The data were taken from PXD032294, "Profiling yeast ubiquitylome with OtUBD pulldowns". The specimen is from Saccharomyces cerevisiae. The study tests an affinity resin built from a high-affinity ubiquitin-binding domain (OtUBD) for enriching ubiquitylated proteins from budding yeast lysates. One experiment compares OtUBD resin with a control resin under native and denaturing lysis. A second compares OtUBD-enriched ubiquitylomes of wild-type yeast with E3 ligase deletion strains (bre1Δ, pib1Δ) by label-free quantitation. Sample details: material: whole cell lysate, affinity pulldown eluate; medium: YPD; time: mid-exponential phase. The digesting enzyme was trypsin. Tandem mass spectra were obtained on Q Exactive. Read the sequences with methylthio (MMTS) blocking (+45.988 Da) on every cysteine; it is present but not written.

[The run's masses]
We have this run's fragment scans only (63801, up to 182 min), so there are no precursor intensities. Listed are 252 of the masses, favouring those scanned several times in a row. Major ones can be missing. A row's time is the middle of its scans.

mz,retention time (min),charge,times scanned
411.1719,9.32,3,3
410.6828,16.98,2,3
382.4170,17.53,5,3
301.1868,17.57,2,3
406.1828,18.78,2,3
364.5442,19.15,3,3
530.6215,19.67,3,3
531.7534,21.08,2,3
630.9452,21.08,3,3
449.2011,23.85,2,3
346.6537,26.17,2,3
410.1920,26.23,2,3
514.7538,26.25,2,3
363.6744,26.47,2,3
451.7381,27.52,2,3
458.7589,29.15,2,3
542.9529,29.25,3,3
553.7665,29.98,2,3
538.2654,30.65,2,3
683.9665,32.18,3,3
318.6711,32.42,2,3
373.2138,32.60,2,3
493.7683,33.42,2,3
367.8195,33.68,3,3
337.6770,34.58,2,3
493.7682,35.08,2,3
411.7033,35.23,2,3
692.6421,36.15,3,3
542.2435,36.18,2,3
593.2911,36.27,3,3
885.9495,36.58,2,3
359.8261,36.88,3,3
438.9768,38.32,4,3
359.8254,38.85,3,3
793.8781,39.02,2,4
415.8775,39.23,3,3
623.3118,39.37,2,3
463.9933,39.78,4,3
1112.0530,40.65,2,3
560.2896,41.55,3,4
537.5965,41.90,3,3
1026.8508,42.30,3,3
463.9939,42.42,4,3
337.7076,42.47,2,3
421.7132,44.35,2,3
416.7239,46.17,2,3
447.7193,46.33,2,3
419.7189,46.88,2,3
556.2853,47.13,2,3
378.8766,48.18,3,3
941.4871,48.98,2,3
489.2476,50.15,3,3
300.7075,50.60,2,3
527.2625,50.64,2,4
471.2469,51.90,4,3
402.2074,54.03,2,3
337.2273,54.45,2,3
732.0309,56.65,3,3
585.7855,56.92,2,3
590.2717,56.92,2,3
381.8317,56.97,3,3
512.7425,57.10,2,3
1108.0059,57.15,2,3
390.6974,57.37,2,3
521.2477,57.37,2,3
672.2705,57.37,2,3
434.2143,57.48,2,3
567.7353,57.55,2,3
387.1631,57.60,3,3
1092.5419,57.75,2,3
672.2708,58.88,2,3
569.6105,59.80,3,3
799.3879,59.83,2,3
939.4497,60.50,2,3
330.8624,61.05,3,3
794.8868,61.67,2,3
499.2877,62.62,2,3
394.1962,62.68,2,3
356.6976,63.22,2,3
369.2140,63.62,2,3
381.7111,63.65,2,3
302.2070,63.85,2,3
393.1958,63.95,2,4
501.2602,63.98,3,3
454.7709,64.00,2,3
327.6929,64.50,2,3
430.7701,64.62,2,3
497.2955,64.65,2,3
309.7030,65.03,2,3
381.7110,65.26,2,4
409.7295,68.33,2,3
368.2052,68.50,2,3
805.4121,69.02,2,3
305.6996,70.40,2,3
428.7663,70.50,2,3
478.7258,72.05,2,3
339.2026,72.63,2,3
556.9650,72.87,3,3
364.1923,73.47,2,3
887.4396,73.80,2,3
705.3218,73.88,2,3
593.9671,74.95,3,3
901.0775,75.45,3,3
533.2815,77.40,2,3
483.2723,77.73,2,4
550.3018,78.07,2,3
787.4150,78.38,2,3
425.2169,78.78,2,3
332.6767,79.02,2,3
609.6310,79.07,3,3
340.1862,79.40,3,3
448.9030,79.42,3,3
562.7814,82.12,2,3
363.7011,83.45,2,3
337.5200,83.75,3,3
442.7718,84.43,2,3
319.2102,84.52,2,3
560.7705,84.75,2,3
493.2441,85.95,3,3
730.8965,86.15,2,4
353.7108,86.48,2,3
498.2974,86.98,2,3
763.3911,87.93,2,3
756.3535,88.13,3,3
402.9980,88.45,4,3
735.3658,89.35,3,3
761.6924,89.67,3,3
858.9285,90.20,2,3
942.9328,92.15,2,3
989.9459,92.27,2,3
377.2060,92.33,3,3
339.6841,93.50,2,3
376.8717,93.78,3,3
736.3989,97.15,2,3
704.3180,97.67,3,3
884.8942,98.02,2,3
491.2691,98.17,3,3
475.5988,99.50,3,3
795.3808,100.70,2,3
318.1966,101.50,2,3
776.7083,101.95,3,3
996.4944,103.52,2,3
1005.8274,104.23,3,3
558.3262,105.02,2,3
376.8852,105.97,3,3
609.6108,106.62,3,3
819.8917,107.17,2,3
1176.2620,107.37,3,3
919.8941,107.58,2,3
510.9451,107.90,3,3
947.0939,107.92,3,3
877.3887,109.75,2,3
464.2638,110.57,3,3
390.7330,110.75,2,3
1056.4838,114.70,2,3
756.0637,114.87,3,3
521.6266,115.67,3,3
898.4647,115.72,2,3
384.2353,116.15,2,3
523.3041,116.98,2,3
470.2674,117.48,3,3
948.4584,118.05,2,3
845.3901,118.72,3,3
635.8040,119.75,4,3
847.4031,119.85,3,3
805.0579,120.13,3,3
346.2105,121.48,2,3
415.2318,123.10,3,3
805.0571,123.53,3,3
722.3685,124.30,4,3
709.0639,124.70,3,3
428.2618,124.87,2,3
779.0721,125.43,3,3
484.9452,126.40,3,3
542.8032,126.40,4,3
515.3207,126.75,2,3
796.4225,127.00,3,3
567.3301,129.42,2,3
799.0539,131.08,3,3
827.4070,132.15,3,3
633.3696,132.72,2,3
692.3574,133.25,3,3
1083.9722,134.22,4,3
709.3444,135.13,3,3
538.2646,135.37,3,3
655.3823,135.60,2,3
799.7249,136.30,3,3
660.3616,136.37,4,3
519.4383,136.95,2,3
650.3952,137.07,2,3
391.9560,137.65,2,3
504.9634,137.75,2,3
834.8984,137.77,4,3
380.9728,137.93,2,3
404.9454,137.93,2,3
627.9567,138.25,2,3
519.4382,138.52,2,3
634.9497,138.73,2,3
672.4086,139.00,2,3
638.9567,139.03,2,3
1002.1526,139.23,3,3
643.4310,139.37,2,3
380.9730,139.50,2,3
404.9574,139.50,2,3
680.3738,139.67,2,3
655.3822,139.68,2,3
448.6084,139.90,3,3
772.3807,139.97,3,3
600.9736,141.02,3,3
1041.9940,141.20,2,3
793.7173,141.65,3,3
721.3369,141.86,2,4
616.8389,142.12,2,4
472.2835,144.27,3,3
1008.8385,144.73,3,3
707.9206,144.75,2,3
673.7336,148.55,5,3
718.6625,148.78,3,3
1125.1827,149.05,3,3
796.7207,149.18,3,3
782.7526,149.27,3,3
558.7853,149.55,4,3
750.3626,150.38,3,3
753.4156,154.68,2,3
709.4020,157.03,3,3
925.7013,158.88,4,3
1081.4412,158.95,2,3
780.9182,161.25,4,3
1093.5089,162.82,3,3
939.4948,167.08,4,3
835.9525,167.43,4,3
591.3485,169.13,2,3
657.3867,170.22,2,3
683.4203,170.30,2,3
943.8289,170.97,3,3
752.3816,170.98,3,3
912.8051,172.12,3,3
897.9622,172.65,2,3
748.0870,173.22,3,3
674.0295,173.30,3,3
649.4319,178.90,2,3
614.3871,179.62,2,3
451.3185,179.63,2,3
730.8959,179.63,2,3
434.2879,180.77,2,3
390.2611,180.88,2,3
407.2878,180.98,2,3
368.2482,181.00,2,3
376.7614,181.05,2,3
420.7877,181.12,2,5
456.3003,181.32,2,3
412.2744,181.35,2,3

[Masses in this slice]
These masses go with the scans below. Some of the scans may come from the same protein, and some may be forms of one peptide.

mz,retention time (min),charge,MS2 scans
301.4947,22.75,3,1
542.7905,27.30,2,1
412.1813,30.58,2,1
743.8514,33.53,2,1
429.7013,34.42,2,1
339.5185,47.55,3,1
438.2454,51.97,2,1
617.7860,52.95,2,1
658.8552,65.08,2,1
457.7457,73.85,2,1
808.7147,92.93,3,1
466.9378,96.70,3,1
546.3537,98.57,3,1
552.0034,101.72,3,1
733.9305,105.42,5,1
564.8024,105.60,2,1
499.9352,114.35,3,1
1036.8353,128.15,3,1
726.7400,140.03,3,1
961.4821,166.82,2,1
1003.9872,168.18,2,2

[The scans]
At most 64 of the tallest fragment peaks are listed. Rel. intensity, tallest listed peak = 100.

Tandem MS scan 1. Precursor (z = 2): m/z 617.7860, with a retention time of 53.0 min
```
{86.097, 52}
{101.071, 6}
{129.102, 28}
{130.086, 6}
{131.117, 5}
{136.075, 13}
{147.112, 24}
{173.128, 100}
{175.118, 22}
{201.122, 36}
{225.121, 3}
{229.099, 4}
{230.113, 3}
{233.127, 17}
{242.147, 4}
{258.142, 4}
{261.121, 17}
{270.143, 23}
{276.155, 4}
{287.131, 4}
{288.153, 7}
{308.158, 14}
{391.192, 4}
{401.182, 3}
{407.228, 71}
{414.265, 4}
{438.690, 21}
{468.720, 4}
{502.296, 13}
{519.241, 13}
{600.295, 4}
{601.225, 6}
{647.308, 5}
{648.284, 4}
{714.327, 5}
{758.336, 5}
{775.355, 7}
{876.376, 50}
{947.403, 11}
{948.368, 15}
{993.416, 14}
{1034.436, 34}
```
Shortlist:
* SISAPMENEEK | secure, 99%
Protein: Serine/threonine-protein kinase GIN4 (GIN4, Q12263)
Assigned peaks: {"a2": 173.128, "imm L/I": 86.097, "y7": 876.376, "b2": 201.122, "y9": 1034.436, "y1-H2O": 129.102, "y1": 147.112, "b3-H2O": 270.143, "y7²⁺": 438.690, "y4": 519.241, "y8": 947.403, "b3": 288.153, "PMENE internal": 601.225, "y1-NH3": 130.086, "y2-H2O": 258.142, "y2": 276.155, "PM internal": 229.099, "y5": 648.284}

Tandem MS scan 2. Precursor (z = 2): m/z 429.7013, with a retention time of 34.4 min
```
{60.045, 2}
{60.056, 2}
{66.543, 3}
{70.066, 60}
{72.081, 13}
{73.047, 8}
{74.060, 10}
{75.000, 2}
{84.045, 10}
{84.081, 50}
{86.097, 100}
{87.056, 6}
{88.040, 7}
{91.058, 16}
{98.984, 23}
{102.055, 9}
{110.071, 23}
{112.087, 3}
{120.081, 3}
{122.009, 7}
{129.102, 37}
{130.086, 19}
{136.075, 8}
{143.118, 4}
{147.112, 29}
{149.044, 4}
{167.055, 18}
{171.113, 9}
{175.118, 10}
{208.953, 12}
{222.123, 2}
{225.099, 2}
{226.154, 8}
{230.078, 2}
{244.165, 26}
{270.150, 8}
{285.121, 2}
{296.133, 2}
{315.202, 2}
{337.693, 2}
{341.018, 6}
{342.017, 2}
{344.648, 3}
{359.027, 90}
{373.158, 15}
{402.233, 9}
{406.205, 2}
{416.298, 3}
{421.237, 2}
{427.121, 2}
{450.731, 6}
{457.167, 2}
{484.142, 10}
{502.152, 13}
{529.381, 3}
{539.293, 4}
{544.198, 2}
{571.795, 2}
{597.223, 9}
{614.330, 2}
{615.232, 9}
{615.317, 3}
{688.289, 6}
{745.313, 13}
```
Shortlist:
* LGCHSAPK | secure, 99%
Protein: Aspartate-semialdehyde dehydrogenase (HOM2, P13663)
Assigned peaks: {"imm L/I": 86.097, "imm P": 70.066, "imm K-NH3": 84.081, "y1-H2O": 129.102, "y1": 147.112, "y2": 244.165, "imm H": 110.071, "y1-NH3": 130.086, "y7²⁺": 373.158, "y7": 745.313, "b6": 615.232, "y4": 402.233, "b2": 171.113, "b6-H2O": 597.223, "y2-H2O": 226.154, "y5²⁺": 270.150, "y6": 688.289, "y5": 539.293, "a2": 143.118, "y6²⁺": 344.648, "imm S": 60.045, "b5": 544.198, "y3": 315.202, "HSA internal": 296.133, "HS internal": 225.099, "b4": 457.167}

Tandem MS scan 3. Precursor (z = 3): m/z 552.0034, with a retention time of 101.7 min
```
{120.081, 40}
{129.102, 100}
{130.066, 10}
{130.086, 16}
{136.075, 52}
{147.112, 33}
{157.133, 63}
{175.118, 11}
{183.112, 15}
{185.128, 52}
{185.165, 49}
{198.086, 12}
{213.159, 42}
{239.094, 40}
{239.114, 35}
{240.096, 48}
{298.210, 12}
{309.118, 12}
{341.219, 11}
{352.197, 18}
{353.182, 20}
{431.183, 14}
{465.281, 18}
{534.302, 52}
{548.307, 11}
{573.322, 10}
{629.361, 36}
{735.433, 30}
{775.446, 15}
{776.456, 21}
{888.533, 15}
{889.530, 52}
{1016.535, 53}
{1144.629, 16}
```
Shortlist:
* LALVIKSGKYTLGYK | probable, 90%
Protein: Large ribosomal subunit protein eL30 (RPL30, P14120)
Assigned peaks: {"y1-H2O": 129.102, "a2": 157.133, "y9": 1016.535, "b2": 185.128, "imm Y": 136.075, "y11²⁺": 629.361, "y1": 147.112, "y13²⁺": 735.433, "y10": 1144.629, "y1-NH3": 130.086, "b3": 298.210}

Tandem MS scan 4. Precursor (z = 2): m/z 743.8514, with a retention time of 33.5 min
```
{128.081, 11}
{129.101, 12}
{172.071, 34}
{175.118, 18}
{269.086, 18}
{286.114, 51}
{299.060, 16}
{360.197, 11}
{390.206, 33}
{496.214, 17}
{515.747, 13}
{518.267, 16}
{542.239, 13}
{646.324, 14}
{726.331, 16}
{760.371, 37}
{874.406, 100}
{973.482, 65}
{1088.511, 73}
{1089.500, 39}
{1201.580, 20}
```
Shortlist:
* NGNLDVNNQQSQR | secure, 99%
Protein: Serine/threonine-protein kinase GIN4 (GIN4, Q12263)
Assigned peaks: {"y7": 874.406, "y9": 1088.511, "y8": 973.482, "b3": 286.114, "y6": 760.371, "b2": 172.071, "y3": 390.206, "y10": 1201.580, "b3-NH3": 269.086, "y1": 175.118, "b5-H2O": 496.214, "y4": 518.267, "y5": 646.324}

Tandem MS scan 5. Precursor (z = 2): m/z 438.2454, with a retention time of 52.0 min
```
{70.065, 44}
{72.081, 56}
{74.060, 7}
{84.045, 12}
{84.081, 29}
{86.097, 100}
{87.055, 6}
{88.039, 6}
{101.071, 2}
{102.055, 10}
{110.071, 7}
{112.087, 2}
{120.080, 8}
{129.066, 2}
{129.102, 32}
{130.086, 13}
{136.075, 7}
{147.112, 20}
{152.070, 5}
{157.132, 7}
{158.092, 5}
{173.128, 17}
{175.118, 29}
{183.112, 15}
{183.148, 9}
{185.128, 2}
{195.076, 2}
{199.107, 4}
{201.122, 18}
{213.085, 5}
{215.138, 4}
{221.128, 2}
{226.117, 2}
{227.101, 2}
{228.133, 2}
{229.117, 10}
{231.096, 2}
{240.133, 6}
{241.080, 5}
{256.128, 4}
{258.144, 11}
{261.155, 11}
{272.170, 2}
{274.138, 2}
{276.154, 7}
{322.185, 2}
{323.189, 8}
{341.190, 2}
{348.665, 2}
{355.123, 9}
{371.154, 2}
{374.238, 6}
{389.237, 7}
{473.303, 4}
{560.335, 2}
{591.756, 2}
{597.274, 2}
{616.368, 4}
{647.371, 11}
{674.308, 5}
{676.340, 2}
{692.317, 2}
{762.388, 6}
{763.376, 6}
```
Shortlist:
* LDSSVLNK | secure, 99%
Protein: Actin cytoskeleton-regulatory complex protein END3 (END3, P39013)
Assigned peaks: {"imm L/I": 86.097, "imm V": 72.081, "y1-H2O": 129.102, "imm K-NH3": 84.081, "y1": 147.112, "a2": 201.122, "y1-NH3": 130.086, "y2": 261.155, "y6": 647.371, "b2": 229.117, "imm N": 87.055, "imm D": 88.039, "y3": 374.238, "y7": 762.388, "SSV-H2O internal": 256.128, "y4": 473.303, "LN internal": 228.133, "SSV internal": 274.138, "y5": 560.335}

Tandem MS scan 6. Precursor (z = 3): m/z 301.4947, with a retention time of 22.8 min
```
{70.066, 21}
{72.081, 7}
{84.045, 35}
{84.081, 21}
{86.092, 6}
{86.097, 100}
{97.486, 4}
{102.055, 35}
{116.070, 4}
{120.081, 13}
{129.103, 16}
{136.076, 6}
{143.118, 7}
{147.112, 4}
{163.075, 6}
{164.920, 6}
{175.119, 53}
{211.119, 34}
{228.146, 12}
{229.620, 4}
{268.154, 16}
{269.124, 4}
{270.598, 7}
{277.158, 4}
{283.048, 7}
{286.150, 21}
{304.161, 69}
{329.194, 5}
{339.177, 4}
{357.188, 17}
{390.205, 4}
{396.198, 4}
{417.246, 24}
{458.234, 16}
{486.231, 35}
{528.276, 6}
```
Shortlist:
* AREELER | secure, 99%
Protein: Serine/threonine-protein kinase GIN4 (GIN4, Q12263)
Assigned peaks: {"imm L/I": 86.097, "y2": 304.161, "y1": 175.119, "imm E-H2O": 84.045, "imm E": 102.055, "b4": 486.231, "b2-NH3": 211.119, "y3": 417.246, "y2-H2O": 286.150, "b3": 357.188, "a4": 458.234, "b2": 228.146, "y4-H2O": 528.276, "a3": 329.194, "b3-H2O": 339.177}

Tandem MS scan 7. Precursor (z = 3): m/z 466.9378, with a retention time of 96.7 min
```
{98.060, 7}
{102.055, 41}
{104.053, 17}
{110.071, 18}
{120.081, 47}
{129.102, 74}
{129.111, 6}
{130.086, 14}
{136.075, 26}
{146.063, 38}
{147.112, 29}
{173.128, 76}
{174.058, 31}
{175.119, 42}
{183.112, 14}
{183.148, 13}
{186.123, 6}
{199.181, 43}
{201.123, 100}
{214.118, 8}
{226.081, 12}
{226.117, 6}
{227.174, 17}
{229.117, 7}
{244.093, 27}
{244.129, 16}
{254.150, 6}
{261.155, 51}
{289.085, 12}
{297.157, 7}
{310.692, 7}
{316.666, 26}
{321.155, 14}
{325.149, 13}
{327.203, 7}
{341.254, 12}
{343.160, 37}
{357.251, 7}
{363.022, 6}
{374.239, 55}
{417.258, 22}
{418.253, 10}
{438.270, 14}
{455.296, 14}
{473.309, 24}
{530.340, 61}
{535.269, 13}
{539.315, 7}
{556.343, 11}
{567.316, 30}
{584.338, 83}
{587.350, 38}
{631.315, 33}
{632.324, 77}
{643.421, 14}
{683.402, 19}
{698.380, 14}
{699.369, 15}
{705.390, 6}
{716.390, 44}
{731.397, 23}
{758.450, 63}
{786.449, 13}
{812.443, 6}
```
Shortlist:
* KLVNEVENVLNK | secure, 99%
Protein: Serine/threonine-protein kinase GIN4 (GIN4, Q12263)
Assigned peaks: {"b5": 584.338, "y1-H2O": 129.102, "y3": 374.239, "y2": 261.155, "y6": 716.390, "imm E": 102.055, "y5": 587.350, "VNE internal": 343.160, "b5-NH3": 567.316, "y1": 147.112, "y4": 473.309, "b6": 683.402, "y2-NH3": 244.129, "y6-NH3": 699.369, "b4-NH3": 438.270, "b4": 455.296, "y1-NH3": 130.086, "y6-H2O": 698.380, "VNE-H2O internal": 325.149, "b3": 341.254, "a5": 556.343, "LVN internal": 327.203, "b7": 812.443}

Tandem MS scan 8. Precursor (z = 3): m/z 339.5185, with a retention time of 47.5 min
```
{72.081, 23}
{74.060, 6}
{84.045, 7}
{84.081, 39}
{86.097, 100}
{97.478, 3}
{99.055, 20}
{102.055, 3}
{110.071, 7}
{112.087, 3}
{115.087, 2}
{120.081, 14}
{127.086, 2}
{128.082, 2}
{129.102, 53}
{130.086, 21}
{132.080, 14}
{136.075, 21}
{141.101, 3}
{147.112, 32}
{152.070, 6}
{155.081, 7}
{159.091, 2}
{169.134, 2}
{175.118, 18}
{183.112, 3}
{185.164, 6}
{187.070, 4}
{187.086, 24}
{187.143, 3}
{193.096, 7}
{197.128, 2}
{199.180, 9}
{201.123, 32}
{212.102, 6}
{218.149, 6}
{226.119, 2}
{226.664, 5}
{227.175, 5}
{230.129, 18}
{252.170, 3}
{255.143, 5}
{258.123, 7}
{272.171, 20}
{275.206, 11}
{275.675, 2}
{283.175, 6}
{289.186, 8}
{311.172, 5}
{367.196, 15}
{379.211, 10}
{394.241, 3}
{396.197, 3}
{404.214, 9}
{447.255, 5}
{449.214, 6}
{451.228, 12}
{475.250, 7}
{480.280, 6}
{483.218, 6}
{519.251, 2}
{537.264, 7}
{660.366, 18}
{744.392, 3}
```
Shortlist:
* SGKYTLGYK | secure, 98%
Protein: Large ribosomal subunit protein eL30 (RPL30, P14120)
Assigned peaks: {"imm L/I": 86.097, "y1-H2O": 129.102, "imm K-NH3": 84.081, "y1": 147.112, "imm Y": 136.075, "y1-NH3": 130.086, "y3": 367.196, "b5": 537.264, "y4": 480.280, "y1²⁺": 74.060, "b3-H2O": 255.143, "y6": 744.392, "b5-H2O": 519.251}

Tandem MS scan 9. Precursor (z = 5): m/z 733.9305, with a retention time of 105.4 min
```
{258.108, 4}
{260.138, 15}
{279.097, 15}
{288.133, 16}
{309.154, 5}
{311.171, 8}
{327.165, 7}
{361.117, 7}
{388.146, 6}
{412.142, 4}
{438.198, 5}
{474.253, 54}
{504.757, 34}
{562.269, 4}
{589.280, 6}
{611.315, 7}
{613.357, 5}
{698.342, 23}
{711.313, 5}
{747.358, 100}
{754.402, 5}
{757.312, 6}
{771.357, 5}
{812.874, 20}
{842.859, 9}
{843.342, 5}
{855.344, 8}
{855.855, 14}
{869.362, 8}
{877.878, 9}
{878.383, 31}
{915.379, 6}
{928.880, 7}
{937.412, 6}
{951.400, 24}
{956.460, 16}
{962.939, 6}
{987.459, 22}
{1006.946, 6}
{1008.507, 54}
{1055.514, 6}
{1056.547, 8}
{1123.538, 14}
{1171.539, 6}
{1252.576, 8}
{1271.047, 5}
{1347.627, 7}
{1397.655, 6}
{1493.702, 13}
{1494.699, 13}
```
Shortlist: no reliable match

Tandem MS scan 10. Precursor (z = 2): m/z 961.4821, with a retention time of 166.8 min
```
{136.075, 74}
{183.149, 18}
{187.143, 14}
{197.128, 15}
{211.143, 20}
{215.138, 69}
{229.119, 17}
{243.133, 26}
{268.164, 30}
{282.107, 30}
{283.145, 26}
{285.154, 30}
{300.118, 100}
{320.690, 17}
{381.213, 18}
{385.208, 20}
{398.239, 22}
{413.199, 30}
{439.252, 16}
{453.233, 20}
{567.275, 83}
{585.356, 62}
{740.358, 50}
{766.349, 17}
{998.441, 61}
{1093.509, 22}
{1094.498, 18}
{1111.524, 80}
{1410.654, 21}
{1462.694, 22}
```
Shortlist: unknown

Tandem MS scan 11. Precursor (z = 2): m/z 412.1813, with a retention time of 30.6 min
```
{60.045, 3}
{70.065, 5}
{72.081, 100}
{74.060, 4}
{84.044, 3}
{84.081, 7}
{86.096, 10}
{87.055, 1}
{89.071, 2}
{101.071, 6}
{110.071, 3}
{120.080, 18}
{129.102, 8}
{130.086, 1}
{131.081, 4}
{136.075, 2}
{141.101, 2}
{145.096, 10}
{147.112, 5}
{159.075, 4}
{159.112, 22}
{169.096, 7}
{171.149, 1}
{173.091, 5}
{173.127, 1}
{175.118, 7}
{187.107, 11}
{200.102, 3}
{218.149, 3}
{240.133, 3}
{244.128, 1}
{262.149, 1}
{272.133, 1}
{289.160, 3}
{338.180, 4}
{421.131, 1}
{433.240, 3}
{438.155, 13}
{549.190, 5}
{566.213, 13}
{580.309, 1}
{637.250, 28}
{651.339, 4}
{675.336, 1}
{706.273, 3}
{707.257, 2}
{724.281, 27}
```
Shortlist:
* VSAQCNR | secure, 99%
Protein: Aspartate-semialdehyde dehydrogenase (HOM2, P13663)
Assigned peaks: {"imm V": 72.081, "y5": 637.250, "y6": 724.281, "a2": 159.112, "y3": 438.155, "y4": 566.213, "b2": 187.107, "y1": 175.118, "b2-H2O": 169.096, "imm Q": 101.071, "y4-NH3": 549.190, "SA-CO internal": 131.081, "SA internal": 159.075, "AQ internal": 200.102, "y6-H2O": 706.273, "b3-H2O": 240.133, "imm Q-NH3": 84.044, "imm S": 60.045, "y2": 289.160, "y6-NH3": 707.257, "imm N": 87.055, "y2-NH3": 272.133, "y3-NH3": 421.131}

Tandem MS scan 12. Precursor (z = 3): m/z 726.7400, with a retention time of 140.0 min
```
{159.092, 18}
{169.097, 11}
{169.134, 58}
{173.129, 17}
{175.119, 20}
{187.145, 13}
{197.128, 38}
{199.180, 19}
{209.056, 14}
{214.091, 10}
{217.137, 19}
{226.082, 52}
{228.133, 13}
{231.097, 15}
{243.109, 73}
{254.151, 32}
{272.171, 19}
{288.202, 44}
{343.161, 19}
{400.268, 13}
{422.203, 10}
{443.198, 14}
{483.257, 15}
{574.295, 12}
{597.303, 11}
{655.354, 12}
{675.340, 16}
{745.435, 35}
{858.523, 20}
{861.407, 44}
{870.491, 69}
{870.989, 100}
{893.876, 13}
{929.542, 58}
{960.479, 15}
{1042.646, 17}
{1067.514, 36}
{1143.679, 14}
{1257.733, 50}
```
Shortlist:
* NQPVPASNINTLAITMLKPR | secure, 99%
Protein: Histone acetyltransferase RTT109 (RTT109, Q07794)
Assigned peaks: {"y16²⁺+i": 870.989, "b2": 243.109, "y16²⁺": 870.491, "PV-CO internal": 169.134, "y8": 929.542, "b2-NH3": 226.082, "y11": 1257.733, "PV internal": 197.128, "y6": 745.435, "y7": 858.523, "y1": 175.119, "y2": 272.171, "y9": 1042.646, "PASNI internal": 483.257, "y10": 1143.679, "y3": 400.268, "NI internal": 228.133, "PA internal": 169.097, "b4-NH3": 422.203}

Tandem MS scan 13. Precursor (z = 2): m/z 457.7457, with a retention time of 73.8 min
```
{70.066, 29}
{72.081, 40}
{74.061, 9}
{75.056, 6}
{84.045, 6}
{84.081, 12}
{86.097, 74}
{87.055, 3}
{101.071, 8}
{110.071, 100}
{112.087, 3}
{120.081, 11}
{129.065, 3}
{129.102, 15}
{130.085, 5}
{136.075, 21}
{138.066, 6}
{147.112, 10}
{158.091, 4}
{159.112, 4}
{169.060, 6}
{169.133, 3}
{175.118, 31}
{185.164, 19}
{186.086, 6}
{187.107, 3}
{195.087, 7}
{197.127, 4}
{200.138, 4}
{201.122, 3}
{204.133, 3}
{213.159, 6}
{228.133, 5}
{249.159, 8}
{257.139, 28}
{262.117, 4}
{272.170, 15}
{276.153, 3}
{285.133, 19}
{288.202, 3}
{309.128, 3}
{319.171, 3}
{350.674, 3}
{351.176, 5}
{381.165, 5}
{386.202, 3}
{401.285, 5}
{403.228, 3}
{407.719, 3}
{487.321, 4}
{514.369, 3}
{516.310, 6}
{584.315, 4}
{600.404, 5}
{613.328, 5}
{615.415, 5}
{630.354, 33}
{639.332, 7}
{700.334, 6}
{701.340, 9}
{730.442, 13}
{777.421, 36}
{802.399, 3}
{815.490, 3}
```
Shortlist:
* HFNILDR | secure, 99%
Protein: Metal homeostatis protein BSD2 (BSD2, P38356)
Assigned peaks: {"imm H": 110.071, "imm L/I": 86.097, "y6": 777.421, "y5": 630.354, "y1": 175.118, "a2": 257.139, "b2": 285.133, "imm F": 120.081, "y4": 516.310, "NI internal": 228.133, "b3-H2O": 381.165, "y5-NH3": 613.328, "FN internal": 262.117, "NI-CO internal": 200.138, "y1-NH3": 158.091, "imm R-NH3": 112.087, "y3-NH3": 386.202, "y3": 403.228, "imm N": 87.055}

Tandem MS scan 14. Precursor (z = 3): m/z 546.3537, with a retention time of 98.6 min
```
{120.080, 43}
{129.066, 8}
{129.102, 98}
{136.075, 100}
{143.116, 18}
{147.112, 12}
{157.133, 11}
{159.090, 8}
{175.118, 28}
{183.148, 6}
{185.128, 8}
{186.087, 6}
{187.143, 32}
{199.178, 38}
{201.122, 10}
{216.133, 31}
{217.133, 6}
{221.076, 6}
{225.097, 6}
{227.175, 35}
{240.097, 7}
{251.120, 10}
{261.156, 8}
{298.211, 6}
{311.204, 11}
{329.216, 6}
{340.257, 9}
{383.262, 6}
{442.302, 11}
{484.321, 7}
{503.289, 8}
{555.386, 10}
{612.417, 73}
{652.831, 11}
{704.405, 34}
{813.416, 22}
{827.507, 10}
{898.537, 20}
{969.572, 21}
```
Shortlist:
* SKLIIIAANTPVLRK | secure, 99%
Protein: Large ribosomal subunit protein eL30 (RPL30, P14120)
Assigned peaks: {"y1-H2O": 129.102, "y5": 612.417, "b2": 216.133, "y9": 969.572, "y8": 898.537, "y1": 147.112, "b3-H2O": 311.204, "b4": 442.302, "y7": 827.507, "b5": 555.386, "LII internal": 340.257, "b3": 329.216, "IIA internal": 298.211}

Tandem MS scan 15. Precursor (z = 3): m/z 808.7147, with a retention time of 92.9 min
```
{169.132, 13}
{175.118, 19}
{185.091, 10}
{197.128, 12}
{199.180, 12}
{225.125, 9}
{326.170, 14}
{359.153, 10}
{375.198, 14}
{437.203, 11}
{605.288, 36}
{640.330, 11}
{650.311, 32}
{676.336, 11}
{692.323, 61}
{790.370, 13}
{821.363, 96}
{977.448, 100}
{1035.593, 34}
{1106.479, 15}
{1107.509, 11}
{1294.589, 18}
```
Shortlist:
* SSTTSLVEPVESTEGVESTEAER | probable, 90%
Protein: Sterol O-acyltransferase 1 (ARE1, P25628)
Assigned peaks: {"y9": 977.448, "y7": 821.363, "y6": 692.323, "y5": 605.288, "y1": 175.118, "y12": 1294.589, "y10": 1106.479, "VEP internal": 326.170, "y3": 375.198, "PV-CO internal": 169.132, "PV internal": 197.128, "b4-H2O": 359.153}

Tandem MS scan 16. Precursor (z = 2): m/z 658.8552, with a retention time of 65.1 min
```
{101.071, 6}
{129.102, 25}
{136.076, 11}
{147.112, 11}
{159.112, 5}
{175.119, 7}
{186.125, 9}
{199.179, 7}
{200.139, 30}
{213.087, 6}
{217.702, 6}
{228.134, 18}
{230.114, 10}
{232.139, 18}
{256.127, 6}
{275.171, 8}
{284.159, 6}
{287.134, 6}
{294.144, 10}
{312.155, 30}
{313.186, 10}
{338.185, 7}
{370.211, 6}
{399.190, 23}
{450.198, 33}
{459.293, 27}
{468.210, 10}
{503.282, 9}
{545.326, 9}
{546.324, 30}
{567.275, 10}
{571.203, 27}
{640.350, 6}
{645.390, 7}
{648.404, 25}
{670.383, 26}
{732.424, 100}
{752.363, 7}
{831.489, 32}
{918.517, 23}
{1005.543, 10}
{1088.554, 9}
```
Shortlist:
* (pyro)-QSISSVSVSPSKK | secure, 99%
Protein: Serine/threonine-protein kinase GIN4 (GIN4, Q12263)
Assigned peaks: {"y7": 732.424, "y8": 831.489, "y5": 546.324, "b3": 312.155, "y4": 459.293, "y1-H2O": 129.102, "b4": 399.190, "y9": 918.517, "y1": 147.112, "PSK internal": 313.186, "b5-H2O": 468.210, "y10": 1005.543, "b3-H2O": 294.144, "b6-H2O": 567.275, "y10²⁺": 503.282, "y6": 645.390, "a3": 284.159, "imm Q": 101.071}

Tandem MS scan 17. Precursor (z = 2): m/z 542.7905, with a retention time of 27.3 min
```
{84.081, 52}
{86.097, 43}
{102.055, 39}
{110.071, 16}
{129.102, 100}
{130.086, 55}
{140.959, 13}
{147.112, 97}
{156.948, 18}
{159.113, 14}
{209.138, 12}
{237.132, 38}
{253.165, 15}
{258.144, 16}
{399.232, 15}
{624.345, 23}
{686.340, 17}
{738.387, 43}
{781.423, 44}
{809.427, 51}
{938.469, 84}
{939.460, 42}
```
Shortlist:
* LREPGANAEK | secure, 99%
Protein: Serine/threonine-protein kinase GIN4 (GIN4, Q12263)
Assigned peaks: {"y1-H2O": 129.102, "y1": 147.112, "b9": 938.469, "y1-NH3": 130.086, "imm K-NH3": 84.081, "b8": 809.427, "imm L/I": 86.097, "b7": 738.387, "imm E": 102.055, "b6": 624.345, "y7": 686.340, "y2-H2O": 258.144, "b3": 399.232, "b2-NH3": 253.165}

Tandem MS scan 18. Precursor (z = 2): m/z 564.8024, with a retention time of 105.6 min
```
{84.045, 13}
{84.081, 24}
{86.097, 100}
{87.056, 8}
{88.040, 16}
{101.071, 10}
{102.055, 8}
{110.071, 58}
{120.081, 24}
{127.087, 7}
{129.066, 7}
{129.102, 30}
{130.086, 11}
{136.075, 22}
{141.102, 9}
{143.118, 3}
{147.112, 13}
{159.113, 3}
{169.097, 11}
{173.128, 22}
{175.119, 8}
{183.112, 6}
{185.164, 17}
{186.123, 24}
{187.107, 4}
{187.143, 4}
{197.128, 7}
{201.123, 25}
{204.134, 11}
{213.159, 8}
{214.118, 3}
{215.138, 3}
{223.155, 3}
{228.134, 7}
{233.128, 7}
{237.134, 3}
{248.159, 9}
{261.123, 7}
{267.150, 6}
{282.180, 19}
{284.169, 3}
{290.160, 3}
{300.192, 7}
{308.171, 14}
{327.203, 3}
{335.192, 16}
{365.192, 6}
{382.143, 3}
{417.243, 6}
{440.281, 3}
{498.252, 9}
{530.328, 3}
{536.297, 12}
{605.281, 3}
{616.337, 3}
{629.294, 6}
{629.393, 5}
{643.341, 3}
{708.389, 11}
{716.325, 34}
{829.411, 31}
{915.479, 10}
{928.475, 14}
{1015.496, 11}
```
Shortlist:
* LSVLSMYSTK | secure, 99%
Protein: Serine/threonine-protein kinase GIN4 (GIN4, Q12263)
Assigned peaks: {"imm L/I": 86.097, "y6": 716.325, "y7": 829.411, "y1-H2O": 129.102, "b2": 201.123, "imm K-NH3": 84.081, "a2": 173.128, "imm Y": 136.075, "b3-H2O": 282.180, "VL-CO internal": 185.164, "y3": 335.192, "y8": 928.475, "y1": 147.112, "y1-NH3": 130.086, "SV-H2O internal": 169.097, "y2": 248.159, "y4": 498.252, "VL internal": 213.159, "b3": 300.192, "y5": 629.294, "b2-H2O": 183.112, "SV internal": 187.107, "SMY internal": 382.143, "SV-CO internal": 159.113}

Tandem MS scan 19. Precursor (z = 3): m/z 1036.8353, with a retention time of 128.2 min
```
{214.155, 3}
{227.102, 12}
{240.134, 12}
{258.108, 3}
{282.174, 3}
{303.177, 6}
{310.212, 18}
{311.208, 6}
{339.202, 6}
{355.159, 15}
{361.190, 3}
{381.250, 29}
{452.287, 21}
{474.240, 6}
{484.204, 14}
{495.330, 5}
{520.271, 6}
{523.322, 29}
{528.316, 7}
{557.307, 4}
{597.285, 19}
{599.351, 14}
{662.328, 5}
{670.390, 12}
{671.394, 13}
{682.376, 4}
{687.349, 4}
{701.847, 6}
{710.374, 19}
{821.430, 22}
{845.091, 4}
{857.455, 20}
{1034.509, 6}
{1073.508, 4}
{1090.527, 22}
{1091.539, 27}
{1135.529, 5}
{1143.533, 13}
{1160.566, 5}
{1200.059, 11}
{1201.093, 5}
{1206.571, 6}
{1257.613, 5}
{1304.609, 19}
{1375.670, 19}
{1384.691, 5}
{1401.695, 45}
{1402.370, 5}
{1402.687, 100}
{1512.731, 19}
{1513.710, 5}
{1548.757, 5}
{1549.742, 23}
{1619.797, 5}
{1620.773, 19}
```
Shortlist:
* PEQELLIGQEMNTLHAGSSTDGINVGNAGR | probable, 90%
Protein: Metal homeostatis protein BSD2 (BSD2, P38356)
Assigned peaks: {"y9": 857.455, "b6": 710.374, "y14": 1304.609, "y16": 1512.731, "y15": 1375.670, "b5": 597.285, "b3": 355.159, "b4": 484.204, "y23²⁺": 1143.533, "b2": 227.102, "y24²⁺": 1200.059, "y5": 474.240, "y3": 303.177, "y12": 1160.566, "a6": 682.376, "y7": 687.349}

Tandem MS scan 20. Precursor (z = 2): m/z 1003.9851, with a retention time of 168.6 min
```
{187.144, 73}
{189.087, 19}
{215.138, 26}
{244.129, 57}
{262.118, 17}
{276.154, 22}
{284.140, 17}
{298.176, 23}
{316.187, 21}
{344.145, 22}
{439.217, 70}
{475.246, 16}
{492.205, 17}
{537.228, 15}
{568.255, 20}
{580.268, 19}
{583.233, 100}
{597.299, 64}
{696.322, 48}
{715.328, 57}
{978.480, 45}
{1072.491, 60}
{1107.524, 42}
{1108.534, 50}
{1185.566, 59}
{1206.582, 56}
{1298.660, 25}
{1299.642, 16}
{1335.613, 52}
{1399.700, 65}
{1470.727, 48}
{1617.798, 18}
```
Shortlist:
* TSSNFATLIDEIFEYEK | secure, 99%
Protein: Serine/threonine-protein kinase GIN4 (GIN4, Q12263)
Assigned peaks: {"y3": 439.217, "y11": 1399.700, "y8": 1072.491, "y9": 1185.566, "y5": 715.328, "y12": 1470.727, "y10": 1298.660, "y2": 276.154, "y4": 568.255, "b2": 189.087, "y13": 1617.798, "b5": 537.228}

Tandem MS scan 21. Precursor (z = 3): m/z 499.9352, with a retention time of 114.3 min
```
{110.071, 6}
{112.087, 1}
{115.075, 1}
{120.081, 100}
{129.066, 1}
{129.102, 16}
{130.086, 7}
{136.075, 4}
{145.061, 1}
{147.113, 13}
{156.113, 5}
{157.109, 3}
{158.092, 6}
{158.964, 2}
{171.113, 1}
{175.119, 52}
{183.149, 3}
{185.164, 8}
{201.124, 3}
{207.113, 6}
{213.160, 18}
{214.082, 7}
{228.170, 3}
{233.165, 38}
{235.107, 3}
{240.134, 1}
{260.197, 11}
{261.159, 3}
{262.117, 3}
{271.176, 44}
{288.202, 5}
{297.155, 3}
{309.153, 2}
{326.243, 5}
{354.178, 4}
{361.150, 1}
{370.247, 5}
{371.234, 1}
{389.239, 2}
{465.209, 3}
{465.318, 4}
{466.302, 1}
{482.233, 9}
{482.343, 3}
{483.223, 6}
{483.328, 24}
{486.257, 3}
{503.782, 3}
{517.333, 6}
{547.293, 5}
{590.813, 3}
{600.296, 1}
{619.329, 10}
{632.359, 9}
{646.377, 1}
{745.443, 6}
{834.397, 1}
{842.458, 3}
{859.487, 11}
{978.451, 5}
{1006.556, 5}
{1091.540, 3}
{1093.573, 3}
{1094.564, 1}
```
Shortlist:
* FLGSSFNIDKELK | secure, 99%
Protein: Serine/threonine-protein kinase GIN4 (GIN4, Q12263)
Assigned peaks: {"imm F": 120.081, "a2": 233.165, "y1-H2O": 129.102, "y1": 147.113, "y2": 260.197, "y7": 859.487, "y11²⁺": 619.329, "y5": 632.359, "y1-NH3": 130.086, "SF-CO internal": 207.113, "y6": 745.443, "y4": 517.333, "y8": 1006.556, "y9²⁺": 547.293, "b2": 261.159, "y8²⁺": 503.782, "y10²⁺": 590.813, "y7-NH3": 842.458, "FN internal": 262.117, "SF internal": 235.107, "IDKE internal": 486.257, "y3": 389.239, "GS internal": 145.061, "LG internal": 171.113}

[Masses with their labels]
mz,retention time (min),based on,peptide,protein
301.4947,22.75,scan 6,AREELER,GIN4
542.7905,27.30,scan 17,LREPGANAEK,GIN4
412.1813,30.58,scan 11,VSAQCNR,HOM2
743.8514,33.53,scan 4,NGNLDVNNQQSQR,GIN4
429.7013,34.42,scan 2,LGCHSAPK,HOM2
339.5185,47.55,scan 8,SGKYTLGYK,RPL30
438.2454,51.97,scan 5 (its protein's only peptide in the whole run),LDSSVLNK,END3 (rests on one peptide)
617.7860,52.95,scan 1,SISAPMENEEK,GIN4
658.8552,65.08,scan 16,(pyro)-QSISSVSVSPSKK,GIN4
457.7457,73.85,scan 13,HFNILDR,BSD2
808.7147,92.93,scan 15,SSTTSLVEPVESTEGVESTEAER,ARE1
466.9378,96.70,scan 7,KLVNEVENVLNK,GIN4
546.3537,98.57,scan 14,SKLIIIAANTPVLRK,RPL30
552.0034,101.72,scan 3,LALVIKSGKYTLGYK,RPL30
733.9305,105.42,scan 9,unknown,-
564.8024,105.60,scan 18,LSVLSMYSTK,GIN4
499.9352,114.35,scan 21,FLGSSFNIDKELK,GIN4
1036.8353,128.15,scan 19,PEQELLIGQEMNTLHAGSSTDGINVGNAGR,BSD2
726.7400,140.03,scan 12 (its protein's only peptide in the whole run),NQPVPASNINTLAITMLKPR,RTT109 (rests on one peptide)
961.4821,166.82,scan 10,unknown,-
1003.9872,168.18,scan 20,TSSNFATLIDEIFEYEK,GIN4

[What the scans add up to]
- Scans 1, 4, 6, 7, 16, 17, 18, 20 and 21: 9 peptides of Serine/threonine-protein kinase GIN4 (GIN4, Q12263). These scans cover residues 345-354, 381-393, 539-555, 575-581, 637-647, 716-728, 811-820, 832-844 and 1125-1136 of its 1142 residues.
- Scans 2 and 11: 2 peptides of Aspartate-semialdehyde dehydrogenase (HOM2, P13663). These scans cover residues 243-249 and 289-296 of its 365 residues.
- Scans 3, 8 and 14: 3 peptides of Large ribosomal subunit protein eL30 (RPL30, P14120). These scans cover residues 14-28 and 39-53 of its 105 residues.
- Scans 13 and 19: 2 peptides of Metal homeostatis protein BSD2 (BSD2, P38356). These scans cover residues 2-31 and 88-94 of its 321 residues.